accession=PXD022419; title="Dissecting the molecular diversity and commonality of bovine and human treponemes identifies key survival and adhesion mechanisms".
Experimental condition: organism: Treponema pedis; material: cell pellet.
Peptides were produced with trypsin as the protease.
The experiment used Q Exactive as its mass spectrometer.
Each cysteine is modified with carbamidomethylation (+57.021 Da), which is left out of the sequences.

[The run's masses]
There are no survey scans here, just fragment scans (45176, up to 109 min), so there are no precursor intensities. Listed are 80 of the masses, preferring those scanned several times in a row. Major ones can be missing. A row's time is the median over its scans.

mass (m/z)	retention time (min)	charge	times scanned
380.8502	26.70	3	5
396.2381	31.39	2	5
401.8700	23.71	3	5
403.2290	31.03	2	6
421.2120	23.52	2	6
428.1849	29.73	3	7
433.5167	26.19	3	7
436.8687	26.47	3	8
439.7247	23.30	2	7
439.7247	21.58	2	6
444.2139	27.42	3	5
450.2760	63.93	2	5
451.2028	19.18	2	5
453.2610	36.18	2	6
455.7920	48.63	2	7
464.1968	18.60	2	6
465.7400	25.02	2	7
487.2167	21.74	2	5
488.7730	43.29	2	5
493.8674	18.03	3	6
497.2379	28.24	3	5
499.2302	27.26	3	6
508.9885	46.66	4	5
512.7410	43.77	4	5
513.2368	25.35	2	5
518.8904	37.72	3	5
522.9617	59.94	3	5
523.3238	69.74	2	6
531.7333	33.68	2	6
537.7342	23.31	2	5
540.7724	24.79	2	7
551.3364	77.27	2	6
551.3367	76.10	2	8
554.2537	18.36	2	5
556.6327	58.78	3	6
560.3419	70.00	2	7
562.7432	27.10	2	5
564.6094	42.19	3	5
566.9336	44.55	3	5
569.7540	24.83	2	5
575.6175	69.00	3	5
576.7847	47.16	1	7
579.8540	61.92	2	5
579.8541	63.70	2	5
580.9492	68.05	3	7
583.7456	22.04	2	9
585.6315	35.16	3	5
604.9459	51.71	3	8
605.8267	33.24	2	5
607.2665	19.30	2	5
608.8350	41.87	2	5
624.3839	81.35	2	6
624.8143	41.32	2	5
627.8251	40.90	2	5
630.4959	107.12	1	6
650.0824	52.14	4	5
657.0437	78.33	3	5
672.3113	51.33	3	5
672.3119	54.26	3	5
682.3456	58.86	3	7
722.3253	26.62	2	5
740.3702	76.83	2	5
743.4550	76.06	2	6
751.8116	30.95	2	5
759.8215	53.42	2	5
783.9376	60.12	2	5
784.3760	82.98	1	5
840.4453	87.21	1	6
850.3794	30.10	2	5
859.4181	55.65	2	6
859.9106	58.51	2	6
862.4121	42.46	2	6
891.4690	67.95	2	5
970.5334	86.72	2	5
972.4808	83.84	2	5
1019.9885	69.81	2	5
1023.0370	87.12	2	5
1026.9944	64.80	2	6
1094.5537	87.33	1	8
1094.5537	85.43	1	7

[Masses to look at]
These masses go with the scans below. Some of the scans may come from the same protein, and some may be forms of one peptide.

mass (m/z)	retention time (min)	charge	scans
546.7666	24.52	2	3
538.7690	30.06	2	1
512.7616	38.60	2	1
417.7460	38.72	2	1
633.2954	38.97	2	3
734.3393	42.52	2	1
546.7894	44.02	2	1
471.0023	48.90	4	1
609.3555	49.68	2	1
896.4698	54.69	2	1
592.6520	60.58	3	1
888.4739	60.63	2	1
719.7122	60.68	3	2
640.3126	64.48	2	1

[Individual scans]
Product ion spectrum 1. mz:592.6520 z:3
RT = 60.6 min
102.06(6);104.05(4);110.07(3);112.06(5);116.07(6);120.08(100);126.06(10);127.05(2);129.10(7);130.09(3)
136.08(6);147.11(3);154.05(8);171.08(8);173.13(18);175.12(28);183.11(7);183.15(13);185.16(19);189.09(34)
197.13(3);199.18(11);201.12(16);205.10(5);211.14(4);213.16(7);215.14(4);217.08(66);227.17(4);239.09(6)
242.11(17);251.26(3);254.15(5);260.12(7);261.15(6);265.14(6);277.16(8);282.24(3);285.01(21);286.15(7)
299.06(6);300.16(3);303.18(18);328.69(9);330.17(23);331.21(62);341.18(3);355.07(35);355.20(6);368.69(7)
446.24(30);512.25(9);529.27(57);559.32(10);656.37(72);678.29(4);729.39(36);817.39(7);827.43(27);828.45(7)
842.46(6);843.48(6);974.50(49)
Matches:
1. VLGEMGFTVITVPEQR, 90%
From: Phosphohexose mutase (TPE_2214, S6A1H9, Treponema pedis)
Matched peaks: 120.08 = F immonium, 529.27 = y4+, 729.39 = y6+, 175.12 = y1+, 185.16 = a2+, 303.18 = y2+, 512.25 = b5-H2O+, 817.39 = b8-H2O+, 286.15 = y2-NH3+, 213.16 = b2+, 265.14 = y4++, 842.46 = y7+, 102.06 = E immonium, 104.05 = M immonium, 300.16 = LGE internal
Another precursor seems to contribute: SEILSATVFGNPIDGVR (3+, m/z 592.32): 217.08 = b2+, 330.17 = b3+, 331.21 = y3+, 446.24 = y4+, 559.32 = y5+, 656.37 = y6+

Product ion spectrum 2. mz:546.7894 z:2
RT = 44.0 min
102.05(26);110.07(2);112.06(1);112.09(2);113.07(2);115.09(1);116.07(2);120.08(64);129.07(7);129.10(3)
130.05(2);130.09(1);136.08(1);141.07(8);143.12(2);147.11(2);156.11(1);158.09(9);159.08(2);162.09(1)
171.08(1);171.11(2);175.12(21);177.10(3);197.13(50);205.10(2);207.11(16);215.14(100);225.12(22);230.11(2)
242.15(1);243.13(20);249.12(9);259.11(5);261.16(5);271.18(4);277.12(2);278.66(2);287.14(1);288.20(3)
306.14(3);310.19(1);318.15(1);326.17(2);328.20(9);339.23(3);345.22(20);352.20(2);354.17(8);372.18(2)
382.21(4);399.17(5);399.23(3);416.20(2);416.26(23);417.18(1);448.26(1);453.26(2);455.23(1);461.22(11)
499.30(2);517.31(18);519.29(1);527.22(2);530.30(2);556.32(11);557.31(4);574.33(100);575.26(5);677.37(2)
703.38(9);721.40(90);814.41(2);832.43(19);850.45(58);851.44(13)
Matches:
1. ELEFGTAGLR, 99%
From: Phosphohexose mutase (TPE_2214, S6A1H9, Treponema pedis)
Matched peaks: 215.14 = a2+, 574.33 = y6+, 721.40 = y7+, 120.08 = F immonium, 850.45 = y8+, 416.26 = y4+, 225.12 = b2-H2O+, 175.12 = y1+, 243.13 = b2+, 345.22 = y3+, 832.43 = y8-H2O+, 517.31 = y5+, 556.32 = y6-H2O+, 249.12 = EF-CO internal, 328.20 = y3-NH3+, 703.38 = y7-H2O+, 158.09 = y1-NH3+, 141.07 = GT-H2O internal, 354.17 = b3-H2O+, 129.07 = AG internal, 259.11 = EF-H2O internal, 271.18 = y2-NH3+, 557.31 = y6-NH3+, 306.14 = FGT internal, 177.10 = FG-CO internal, 399.23 = y4-NH3+, 288.20 = y2+, 143.12 = GL-CO internal, 230.11 = GTA internal, 278.66 = y6-H2O++, 159.08 = GT internal, 205.10 = FG internal, 277.12 = EF internal, 372.18 = b3+, 499.30 = y5-H2O+, 171.11 = GL internal, 112.09 = R-NH3 immonium, 352.20 = y7-H2O++, 287.14 = GTAG internal, 242.15 = AGL internal

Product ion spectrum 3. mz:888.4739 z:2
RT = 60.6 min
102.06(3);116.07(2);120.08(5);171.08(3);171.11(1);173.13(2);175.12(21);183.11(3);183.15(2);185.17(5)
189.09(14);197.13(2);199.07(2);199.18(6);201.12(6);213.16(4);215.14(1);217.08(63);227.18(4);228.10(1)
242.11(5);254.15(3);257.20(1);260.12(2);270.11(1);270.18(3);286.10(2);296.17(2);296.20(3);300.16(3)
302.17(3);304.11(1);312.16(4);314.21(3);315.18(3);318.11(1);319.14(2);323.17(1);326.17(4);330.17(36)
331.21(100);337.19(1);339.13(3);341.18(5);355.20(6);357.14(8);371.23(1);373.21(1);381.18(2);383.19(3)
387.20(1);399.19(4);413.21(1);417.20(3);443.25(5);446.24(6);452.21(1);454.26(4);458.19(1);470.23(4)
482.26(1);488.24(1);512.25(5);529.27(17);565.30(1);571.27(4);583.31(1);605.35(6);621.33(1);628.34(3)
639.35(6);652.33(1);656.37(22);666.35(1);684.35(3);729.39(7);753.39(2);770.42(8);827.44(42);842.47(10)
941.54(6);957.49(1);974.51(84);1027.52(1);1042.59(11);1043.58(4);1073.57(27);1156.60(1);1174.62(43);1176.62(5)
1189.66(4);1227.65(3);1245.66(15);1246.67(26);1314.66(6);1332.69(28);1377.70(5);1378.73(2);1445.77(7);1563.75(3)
The same neutral mass as scan 1, in a different charge state and at about the same time. Shared peaks include scan 1's b2+, y1+, y4+, y6+ and y7+.
Matches:
1. VLGEMGFTVITVPEQR, 99%
From: Phosphohexose mutase (TPE_2214, S6A1H9, Treponema pedis)
Matched peaks: 1246.67 = y11+, 175.12 = y1+, 529.27 = y4+, 1042.59 = y9+, 842.47 = y7+, 729.39 = y6+, 941.54 = y8+, 185.17 = a2+, 512.25 = b5-H2O+, 120.08 = F immonium, 1377.70 = y12+, 1189.66 = y10+, 213.16 = b2+, 102.06 = E immonium, 270.18 = b3+, 628.34 = y5+
Another precursor seems to contribute: SEILSATVFGNPIDGVR (2+, m/z 887.97): 217.08 = b2+, 330.17 = b3+, 331.21 = y3+, 443.25 = b4+, 446.24 = y4+, 656.37 = y6+, 770.42 = y7+, 827.44 = y8+, 974.51 = y9+, 1073.57 = y10+, 1174.62 = y11+, 1245.66 = y12+, 1332.69 = y13+, 1445.77 = y14+

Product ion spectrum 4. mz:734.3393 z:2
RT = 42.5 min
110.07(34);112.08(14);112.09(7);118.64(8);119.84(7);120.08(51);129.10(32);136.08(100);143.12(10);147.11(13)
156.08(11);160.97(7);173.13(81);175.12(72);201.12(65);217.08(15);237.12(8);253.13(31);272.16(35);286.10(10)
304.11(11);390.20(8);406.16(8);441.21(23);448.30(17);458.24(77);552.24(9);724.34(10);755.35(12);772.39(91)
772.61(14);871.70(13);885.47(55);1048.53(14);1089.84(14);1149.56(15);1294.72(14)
Matches: no confident match

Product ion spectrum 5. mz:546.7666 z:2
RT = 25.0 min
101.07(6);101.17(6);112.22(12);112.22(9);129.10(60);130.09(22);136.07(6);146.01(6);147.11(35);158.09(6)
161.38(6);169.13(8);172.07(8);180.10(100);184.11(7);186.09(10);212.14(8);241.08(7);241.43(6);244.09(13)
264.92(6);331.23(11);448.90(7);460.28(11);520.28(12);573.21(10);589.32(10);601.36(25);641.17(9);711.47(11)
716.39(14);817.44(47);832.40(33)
Matches:
1. LM[+15.9949]NEEEALK, 99%
From: Phosphohexose mutase (TPE_2214, S6A1H9, Treponema pedis)
Matched peaks: 129.10 = y1-H2O+, 147.11 = y1+, 832.40 = y7+, 130.09 = y1-NH3+, 460.28 = y4+, 331.23 = y3+, 589.32 = y5+

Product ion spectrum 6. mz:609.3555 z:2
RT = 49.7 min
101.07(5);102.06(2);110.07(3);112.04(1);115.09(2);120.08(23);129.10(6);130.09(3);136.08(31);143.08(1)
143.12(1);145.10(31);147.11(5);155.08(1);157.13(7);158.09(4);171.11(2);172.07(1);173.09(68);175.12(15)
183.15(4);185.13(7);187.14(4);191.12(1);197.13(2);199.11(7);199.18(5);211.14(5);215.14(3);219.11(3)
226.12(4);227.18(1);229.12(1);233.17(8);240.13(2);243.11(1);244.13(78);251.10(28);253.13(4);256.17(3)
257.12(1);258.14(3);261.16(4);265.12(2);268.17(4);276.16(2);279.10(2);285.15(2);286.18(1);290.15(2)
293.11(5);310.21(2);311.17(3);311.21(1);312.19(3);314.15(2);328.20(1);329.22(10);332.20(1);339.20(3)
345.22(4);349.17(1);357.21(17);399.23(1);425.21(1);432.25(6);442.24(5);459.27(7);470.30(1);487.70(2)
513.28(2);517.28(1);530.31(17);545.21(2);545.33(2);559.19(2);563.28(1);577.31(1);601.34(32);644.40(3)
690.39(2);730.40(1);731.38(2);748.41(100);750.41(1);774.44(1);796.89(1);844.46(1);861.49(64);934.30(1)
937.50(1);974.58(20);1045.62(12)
Matches:
1. TAALIFAANGIR, 99%
From: Phosphohexose mutase (TPE_2214, S6A1H9, Treponema pedis)
Matched peaks: 748.41 = y7+, 244.13 = b3+, 173.09 = b2+, 861.49 = y8+, 601.34 = y6+, 145.10 = a2+, 120.08 = F immonium, 974.58 = y9+, 357.21 = b4+, 530.31 = y5+, 175.12 = y1+, 1045.62 = y10+, 329.22 = a4+, 233.17 = IF-CO internal, 157.13 = AL-CO internal, 459.27 = y4+, 185.13 = AL internal, 199.18 = LI-CO internal, 442.24 = y4-NH3+, 261.16 = IF internal, 158.09 = y1-NH3+, 345.22 = y3+, 226.12 = b3-H2O+, 256.17 = AAL internal, 339.20 = b4-H2O+, 219.11 = FA internal, 513.28 = y5-NH3+, 290.15 = FAA internal, 731.38 = y7-NH3+, 171.11 = GI internal, 314.15 = AANG internal, 115.09 = AA-CO internal, 285.15 = NGI internal, 328.20 = y3-NH3+, 143.12 = GI-CO internal, 470.30 = b5+, 227.18 = LI internal, 332.20 = IFA internal, 155.08 = b2-H2O+, 243.11 = ANG internal, 257.12 = AAN internal, 191.12 = FA-CO internal, 172.07 = NG internal, 143.08 = AA internal, 844.46 = y8-NH3+

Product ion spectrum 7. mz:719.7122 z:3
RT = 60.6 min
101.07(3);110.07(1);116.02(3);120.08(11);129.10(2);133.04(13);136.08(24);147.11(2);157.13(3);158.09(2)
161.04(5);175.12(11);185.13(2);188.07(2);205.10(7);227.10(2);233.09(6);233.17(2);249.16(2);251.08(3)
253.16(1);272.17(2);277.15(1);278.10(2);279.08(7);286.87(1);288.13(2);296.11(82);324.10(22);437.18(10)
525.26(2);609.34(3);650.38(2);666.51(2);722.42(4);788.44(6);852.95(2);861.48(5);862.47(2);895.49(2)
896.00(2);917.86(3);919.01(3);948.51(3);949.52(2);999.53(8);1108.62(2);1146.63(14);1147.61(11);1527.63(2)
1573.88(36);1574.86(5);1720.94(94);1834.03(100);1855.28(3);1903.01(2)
Matches:
1. CYLFSALRPTPELSYAIR, 90%
From: Phosphohexose mutase (TPE_2214, S6A1H9, Treponema pedis)
Matched peaks: 1834.03 = y16+, 1720.94 = y15+, 296.11 = a2+, 1573.88 = y14+, 136.08 = Y immonium, 324.10 = b2+, 1146.63 = y10+, 133.04 = a1+, 175.12 = y1+, 120.08 = F immonium, 437.18 = b3+, 722.42 = y6+, 948.51 = y8+, 157.13 = AL-CO internal, 609.34 = y5+, 249.16 = YL-CO internal, 227.10 = PE internal, 158.09 = y1-NH3+, 185.13 = AL internal, 277.15 = YL internal

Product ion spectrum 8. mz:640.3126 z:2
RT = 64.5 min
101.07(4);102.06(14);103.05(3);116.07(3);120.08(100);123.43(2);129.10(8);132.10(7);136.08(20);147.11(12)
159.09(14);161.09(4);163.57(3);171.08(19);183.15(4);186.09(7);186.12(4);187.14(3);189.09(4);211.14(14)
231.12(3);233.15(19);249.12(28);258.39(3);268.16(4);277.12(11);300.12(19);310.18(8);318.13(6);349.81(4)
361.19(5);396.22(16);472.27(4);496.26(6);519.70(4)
Matches:
1. FENVFFWYK, 90%
From: ABC transporter ATP-binding protein/permease (TPE_1028, S6A8B2, Treponema pedis)
Matched peaks: 120.08 = F immonium, 249.12 = a2+, 136.08 = Y immonium, 159.09 = W immonium, 102.06 = E immonium, 147.11 = y1+, 277.12 = b2+, 129.10 = y1-H2O+, 310.18 = y2+, 496.26 = y3+, 361.19 = NVF internal

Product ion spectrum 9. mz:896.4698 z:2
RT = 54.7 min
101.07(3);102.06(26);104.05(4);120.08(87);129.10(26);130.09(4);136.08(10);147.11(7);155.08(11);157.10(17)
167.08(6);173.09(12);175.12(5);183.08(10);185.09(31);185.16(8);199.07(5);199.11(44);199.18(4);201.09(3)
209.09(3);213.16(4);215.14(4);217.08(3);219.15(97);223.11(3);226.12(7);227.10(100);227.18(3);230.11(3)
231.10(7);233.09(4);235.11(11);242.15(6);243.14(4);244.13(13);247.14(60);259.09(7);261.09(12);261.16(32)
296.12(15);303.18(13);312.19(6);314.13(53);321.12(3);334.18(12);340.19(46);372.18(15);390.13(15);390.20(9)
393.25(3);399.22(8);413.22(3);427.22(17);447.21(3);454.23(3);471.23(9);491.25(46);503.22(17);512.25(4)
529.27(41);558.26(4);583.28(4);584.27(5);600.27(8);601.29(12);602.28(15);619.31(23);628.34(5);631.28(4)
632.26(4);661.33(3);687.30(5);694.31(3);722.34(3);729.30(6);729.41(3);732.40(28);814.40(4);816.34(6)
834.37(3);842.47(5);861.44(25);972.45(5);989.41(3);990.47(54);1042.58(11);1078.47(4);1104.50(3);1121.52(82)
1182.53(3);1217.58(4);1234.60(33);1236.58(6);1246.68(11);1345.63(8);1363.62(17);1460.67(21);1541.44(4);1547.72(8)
Against scan 1, the neutral mass is about 15.99 Da heavier. The peaks in common include scan 1's b2+, y1+, y2+, y4+ and y7+.
Matches:
1. VLGEM[+15.9949]GFTVITVPEQR, 90%
From: Phosphohexose mutase (TPE_2214, S6A1H9, Treponema pedis)
Matched peaks: 120.08 = F immonium, 529.27 = y4+, 102.06 = E immonium, 303.18 = y2+, 1246.68 = y11+, 1042.58 = y9+, 399.22 = b4+, 185.16 = a2+, 175.12 = y1+, 842.47 = y7+, 628.34 = y5+, 104.05 = M immonium, 512.25 = y4-NH3+, 213.16 = b2+, 101.07 = Q immonium
Another precursor seems to contribute: VFSPEIMEELQTENK (2+, m/z 897.44): 147.11 = y1+, 247.14 = b2+, 261.16 = y2+, 334.18 = b3+, 390.20 = y3+, 491.25 = y4+, 990.47 = y8+, 1121.52 = y9+, 1234.60 = y10+, 1547.72 = y13+

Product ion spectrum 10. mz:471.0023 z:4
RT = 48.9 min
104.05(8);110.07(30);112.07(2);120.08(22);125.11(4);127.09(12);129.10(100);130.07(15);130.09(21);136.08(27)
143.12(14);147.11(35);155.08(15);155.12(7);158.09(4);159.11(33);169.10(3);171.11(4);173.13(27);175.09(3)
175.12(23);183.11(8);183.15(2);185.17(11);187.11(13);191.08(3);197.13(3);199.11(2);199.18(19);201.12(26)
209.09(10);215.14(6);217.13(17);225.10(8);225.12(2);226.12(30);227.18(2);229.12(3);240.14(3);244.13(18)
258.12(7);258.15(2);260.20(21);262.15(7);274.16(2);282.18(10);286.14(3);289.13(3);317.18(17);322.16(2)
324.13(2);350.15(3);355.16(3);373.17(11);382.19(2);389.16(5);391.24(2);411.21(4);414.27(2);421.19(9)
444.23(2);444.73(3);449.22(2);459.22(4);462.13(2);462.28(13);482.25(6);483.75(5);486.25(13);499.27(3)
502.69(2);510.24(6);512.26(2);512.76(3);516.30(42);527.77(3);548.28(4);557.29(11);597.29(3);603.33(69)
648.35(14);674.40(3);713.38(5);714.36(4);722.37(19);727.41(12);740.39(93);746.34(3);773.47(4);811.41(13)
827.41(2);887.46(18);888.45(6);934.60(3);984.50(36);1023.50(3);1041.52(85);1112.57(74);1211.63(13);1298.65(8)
Matches:
1. IIDKEIDDKYWAMLK, 90%
From: Phosphohexose mutase (TPE_2214, S6A1H9, Treponema pedis)
Matched peaks: 129.10 = y1-H2O+, 147.11 = y1+, 136.08 = Y immonium, 130.09 = y1-NH3+, 260.20 = y2+, 199.18 = a2+, 648.35 = y5+, 811.41 = y6+, 462.28 = y4+, 104.05 = M immonium, 527.77 = y8++, 391.24 = y3+, 227.18 = b2+
Another precursor seems to contribute: LSVAGPFHSPLMR (3+, m/z 471.25): 175.12 = y1+, 201.12 = b2+, 516.30 = y4+, 603.33 = y5+, 740.39 = y6+, 887.46 = y7+, 1112.57 = y10+, 1211.63 = y11+

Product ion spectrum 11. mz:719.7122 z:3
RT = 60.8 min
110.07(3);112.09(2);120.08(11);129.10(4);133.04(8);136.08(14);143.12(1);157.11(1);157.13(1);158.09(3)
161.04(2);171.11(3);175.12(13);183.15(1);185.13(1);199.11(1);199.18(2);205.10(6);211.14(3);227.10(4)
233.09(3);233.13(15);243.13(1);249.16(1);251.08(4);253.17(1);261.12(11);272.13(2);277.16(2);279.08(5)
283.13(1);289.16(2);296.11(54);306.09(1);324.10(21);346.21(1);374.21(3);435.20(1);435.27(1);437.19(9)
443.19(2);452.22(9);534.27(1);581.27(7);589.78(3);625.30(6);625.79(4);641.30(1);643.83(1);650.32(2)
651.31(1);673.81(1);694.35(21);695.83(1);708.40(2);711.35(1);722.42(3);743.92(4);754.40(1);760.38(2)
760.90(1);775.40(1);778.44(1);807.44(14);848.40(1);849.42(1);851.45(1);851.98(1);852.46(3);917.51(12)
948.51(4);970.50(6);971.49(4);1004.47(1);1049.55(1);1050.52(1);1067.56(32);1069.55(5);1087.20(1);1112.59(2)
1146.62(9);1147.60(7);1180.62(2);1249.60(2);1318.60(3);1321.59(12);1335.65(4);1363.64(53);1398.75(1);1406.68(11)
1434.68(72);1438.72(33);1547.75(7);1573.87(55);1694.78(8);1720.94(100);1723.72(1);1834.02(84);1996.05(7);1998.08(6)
The same precursor as scan 7 and at about the same time. The peaks in common include scan 7's b3+, y1+, y6+, y8+, y10+, y14+, y15+ and y16+.
Matches:
1. CYLFSALRPTPELSYAIR, 99%
From: Phosphohexose mutase (TPE_2214, S6A1H9, Treponema pedis)
Matched peaks: 1720.94 = y15+, 1834.02 = y16+, 1573.87 = y14+, 296.11 = a2+, 324.10 = b2+, 136.08 = Y immonium, 175.12 = y1+, 917.51 = y16++, 120.08 = F immonium, 437.19 = b3+, 1146.62 = y10+, 133.04 = a1+, 743.92 = y13++, 948.51 = y8+, 227.10 = PE internal, 852.46 = y15-NH3++, 722.42 = y6+, 158.09 = y1-NH3+, 277.16 = YL internal, 708.40 = y12++, 112.09 = R-NH3 immonium, 243.13 = EL internal, 157.13 = AL-CO internal, 199.11 = PT internal, 306.09 = b2-H2O+, 157.11 = y1-H2O+, 249.16 = YL-CO internal, 185.13 = AL internal, 778.44 = y14-H2O++
Another precursor seems to contribute: IGGEFHLTHGEANAIM[+15.9949]LPYIIEYNR (4+, m/z 719.36): 171.11 = b2+, 289.16 = y2+, 452.22 = y3+, 581.27 = y4+, 641.30 = b6+, 694.35 = y5+, 807.44 = y6+, 970.50 = y7+, 1067.56 = y8+, 1363.64 = b13+, 1434.68 = b14+, 1547.75 = b15+

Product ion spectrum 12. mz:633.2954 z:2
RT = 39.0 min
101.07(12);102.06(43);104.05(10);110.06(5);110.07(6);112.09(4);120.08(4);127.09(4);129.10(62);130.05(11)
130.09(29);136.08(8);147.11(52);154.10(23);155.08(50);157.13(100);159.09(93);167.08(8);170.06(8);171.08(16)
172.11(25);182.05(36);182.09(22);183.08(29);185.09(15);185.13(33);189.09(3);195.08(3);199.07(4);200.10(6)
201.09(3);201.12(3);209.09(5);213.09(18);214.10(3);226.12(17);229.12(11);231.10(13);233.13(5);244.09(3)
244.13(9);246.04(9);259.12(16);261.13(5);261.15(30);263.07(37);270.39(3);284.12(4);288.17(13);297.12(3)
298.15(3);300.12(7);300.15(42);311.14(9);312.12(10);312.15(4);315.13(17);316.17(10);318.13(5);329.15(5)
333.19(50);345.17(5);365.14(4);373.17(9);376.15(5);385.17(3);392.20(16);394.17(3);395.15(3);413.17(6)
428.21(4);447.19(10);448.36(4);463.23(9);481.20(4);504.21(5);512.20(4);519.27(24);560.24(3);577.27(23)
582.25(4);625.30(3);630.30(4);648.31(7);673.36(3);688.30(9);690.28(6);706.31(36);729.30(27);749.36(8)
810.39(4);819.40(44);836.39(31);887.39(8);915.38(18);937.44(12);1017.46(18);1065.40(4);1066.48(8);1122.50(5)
Matches:
1. QAETSTEWWK, 99%
From: Protein-export membrane protein SecG (secG, S5ZN50, Treponema pedis)
Matched peaks: 159.09 = W immonium, 129.10 = y1-H2O+, 147.11 = y1+, 333.19 = y2+, 102.06 = E immonium, 836.39 = y6+, 130.09 = y1-NH3+, 183.08 = b2-NH3+, 729.30 = b7-H2O+, 172.11 = a2+, 519.27 = y3+, 182.09 = b2-H2O+, 915.38 = b8-H2O+, 101.07 = a1+, 937.44 = y7+, 312.12 = b3-NH3+, 316.17 = y2-NH3+, 311.14 = b3-H2O+, 749.36 = y5+, 1066.48 = y8+, 648.31 = y4+, 413.17 = b4-NH3+, 200.10 = b2+, 329.15 = b3+, 318.13 = ETS internal, 630.30 = y4-H2O+

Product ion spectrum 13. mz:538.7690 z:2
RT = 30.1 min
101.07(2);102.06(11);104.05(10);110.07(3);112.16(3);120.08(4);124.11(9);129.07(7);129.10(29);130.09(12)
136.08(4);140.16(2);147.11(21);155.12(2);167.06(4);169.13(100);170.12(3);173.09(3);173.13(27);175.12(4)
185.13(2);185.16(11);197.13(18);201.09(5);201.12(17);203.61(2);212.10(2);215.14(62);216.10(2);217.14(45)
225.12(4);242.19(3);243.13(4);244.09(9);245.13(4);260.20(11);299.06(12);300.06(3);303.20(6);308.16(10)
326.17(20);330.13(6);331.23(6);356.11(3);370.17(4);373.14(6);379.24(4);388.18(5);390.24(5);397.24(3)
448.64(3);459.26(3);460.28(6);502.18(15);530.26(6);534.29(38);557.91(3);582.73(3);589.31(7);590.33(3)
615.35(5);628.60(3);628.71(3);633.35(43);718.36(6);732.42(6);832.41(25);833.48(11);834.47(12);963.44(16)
Relative to scan 5, this peptide measures about 16.00 Da lighter. The peaks in common include scan 5's y1+, y3+, y4+, y5+ and y7+.
Matches:
1. LMNEEEALK, 99%
From: Phosphohexose mutase (TPE_2214, S6A1H9, Treponema pedis)
Matched peaks: 217.14 = a2+, 129.10 = y1-H2O+, 832.41 = y7+, 147.11 = y1+, 963.44 = y8+, 502.18 = NEEE internal, 130.09 = y1-NH3+, 260.20 = y2+, 102.06 = E immonium, 104.05 = M immonium, 589.31 = y5+, 330.13 = EEA internal, 530.26 = prec-NH3++, 460.28 = y4+, 331.23 = y3+, 718.36 = y6+, 373.14 = NEE internal, 245.13 = b2+, 242.19 = y2-H2O+
Another precursor seems to contribute: EITVVGSSGVK (2+, m/z 538.30): 243.13 = b2+, 303.20 = y3+, 390.24 = y4+, 534.29 = y6+, 633.35 = y7+, 833.48 = y9+

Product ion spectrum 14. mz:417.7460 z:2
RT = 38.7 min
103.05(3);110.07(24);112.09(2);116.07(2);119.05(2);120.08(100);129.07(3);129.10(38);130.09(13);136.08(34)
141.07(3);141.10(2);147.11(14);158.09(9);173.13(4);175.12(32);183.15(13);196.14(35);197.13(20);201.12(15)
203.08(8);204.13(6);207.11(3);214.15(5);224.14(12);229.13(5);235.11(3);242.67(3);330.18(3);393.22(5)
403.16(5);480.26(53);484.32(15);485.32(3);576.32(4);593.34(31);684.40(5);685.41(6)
Matches:
1. QLISFAR, 85%
From: ABC transporter ATP-binding protein/permease (TPE_1028, S6A8B2, Treponema pedis)
Matched peaks: 120.08 = F immonium, 480.26 = y4+, 175.12 = y1+, 593.34 = y5+, 201.12 = IS internal, 224.14 = b2-H2O+, 158.09 = y1-NH3+, 393.22 = y3+, 214.15 = a2+, 229.13 = y2-NH3+, 173.13 = IS-CO internal, 576.32 = y5-NH3+, 207.11 = SF-CO internal, 235.11 = SF internal, 112.09 = R-NH3 immonium

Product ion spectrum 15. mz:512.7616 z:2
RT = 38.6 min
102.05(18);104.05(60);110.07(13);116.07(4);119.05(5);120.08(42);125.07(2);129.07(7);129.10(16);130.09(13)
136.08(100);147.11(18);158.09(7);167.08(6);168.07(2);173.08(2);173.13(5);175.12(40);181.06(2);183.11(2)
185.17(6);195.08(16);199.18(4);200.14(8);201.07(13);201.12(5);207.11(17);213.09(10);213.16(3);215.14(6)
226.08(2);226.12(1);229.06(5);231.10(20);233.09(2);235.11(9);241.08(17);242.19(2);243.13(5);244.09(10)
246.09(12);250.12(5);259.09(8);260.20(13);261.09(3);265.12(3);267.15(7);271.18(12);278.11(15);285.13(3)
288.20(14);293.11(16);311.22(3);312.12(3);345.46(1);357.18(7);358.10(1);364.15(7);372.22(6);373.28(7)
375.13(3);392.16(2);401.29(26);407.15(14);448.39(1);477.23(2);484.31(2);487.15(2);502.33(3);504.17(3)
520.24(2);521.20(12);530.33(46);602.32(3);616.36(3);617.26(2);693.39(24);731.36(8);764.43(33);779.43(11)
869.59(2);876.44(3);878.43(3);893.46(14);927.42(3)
Matches:
1. MNYNEILK, 99%
From: Phosphohexose mutase (TPE_2214, S6A1H9, Treponema pedis)
Matched peaks: 136.08 = Y immonium, 104.05 = M immonium, 102.05 = E immonium, 147.11 = y1+, 129.10 = y1-H2O+, 407.15 = YNE internal, 893.46 = y7+, 130.09 = y1-NH3+, 260.20 = y2+, 246.09 = b2+, 521.20 = NYNE internal, 779.43 = y6+, 373.28 = y3+, 357.18 = NEI internal, 229.06 = b2-NH3+, 616.36 = y5+, 876.44 = y7-NH3+, 502.33 = y4+, 484.31 = y4-H2O+, 520.24 = YNEI internal, 242.19 = y2-H2O+, 392.16 = NYN internal

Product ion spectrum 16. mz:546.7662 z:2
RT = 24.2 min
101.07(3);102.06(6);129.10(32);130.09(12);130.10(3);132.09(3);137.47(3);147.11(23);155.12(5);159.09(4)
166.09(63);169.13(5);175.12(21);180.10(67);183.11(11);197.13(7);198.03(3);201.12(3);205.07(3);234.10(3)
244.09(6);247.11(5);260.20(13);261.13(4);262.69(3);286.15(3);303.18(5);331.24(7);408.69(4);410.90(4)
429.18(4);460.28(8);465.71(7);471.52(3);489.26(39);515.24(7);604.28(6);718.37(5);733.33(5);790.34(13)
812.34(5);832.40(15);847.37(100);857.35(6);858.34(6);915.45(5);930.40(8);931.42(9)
Same precursor as scan 5. Shared peaks include scan 5's y1+, y3+, y4+ and y7+.
Matches:
1. LM[+15.9949]NEEEALK, 90%
From: Phosphohexose mutase (TPE_2214, S6A1H9, Treponema pedis)
Matched peaks: 129.10 = y1-H2O+, 147.11 = y1+, 832.40 = y7+, 260.20 = y2+, 130.09 = y1-NH3+, 460.28 = y4+, 197.13 = b2-CH4SO+, 331.24 = y3+, 102.06 = E immonium, 718.37 = y6+, 915.45 = y8-CH4SO+, 261.13 = b2+

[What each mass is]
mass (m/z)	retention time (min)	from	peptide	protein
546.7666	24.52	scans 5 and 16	LM[+15.9949]NEEEALK	Phosphohexose mutase (S6A1H9)
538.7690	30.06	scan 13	LMNEEEALK	Phosphohexose mutase (S6A1H9)
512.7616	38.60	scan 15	MNYNEILK	Phosphohexose mutase (S6A1H9)
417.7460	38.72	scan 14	QLISFAR	ABC transporter ATP-binding protein/permease (S6A8B2)
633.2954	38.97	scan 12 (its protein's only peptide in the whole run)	QAETSTEWWK	secG (rests on one peptide)
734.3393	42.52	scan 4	unknown	-
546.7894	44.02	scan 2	ELEFGTAGLR	Phosphohexose mutase (S6A1H9)
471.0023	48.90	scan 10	IIDKEIDDKYWAMLK	Phosphohexose mutase (S6A1H9)
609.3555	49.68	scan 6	TAALIFAANGIR	Phosphohexose mutase (S6A1H9)
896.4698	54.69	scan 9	VLGEM[+15.9949]GFTVITVPEQR	Phosphohexose mutase (S6A1H9)
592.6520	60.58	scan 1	VLGEMGFTVITVPEQR	Phosphohexose mutase (S6A1H9)
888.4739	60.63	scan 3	VLGEMGFTVITVPEQR	Phosphohexose mutase (S6A1H9)
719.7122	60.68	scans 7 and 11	CYLFSALRPTPELSYAIR	Phosphohexose mutase (S6A1H9)
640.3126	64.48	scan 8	FENVFFWYK	ABC transporter ATP-binding protein/permease (S6A8B2)

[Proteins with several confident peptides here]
- Scans 1, 2, 3, 5, 6, 7, 9, 10, 11, 13, 15 and 16: 7 peptides of Phosphohexose mutase (TPE_2214, S6A1H9, Treponema pedis). These scans cover residues 1-8, 45-54, 111-140, 192-200, 206-220 and 254-269 of its 587 residues.
- Scans 8 and 14: 2 peptides of ABC transporter ATP-binding protein/permease (TPE_1028, S6A8B2, Treponema pedis). These scans cover residues 364-372 and 505-511 of its 608 residues.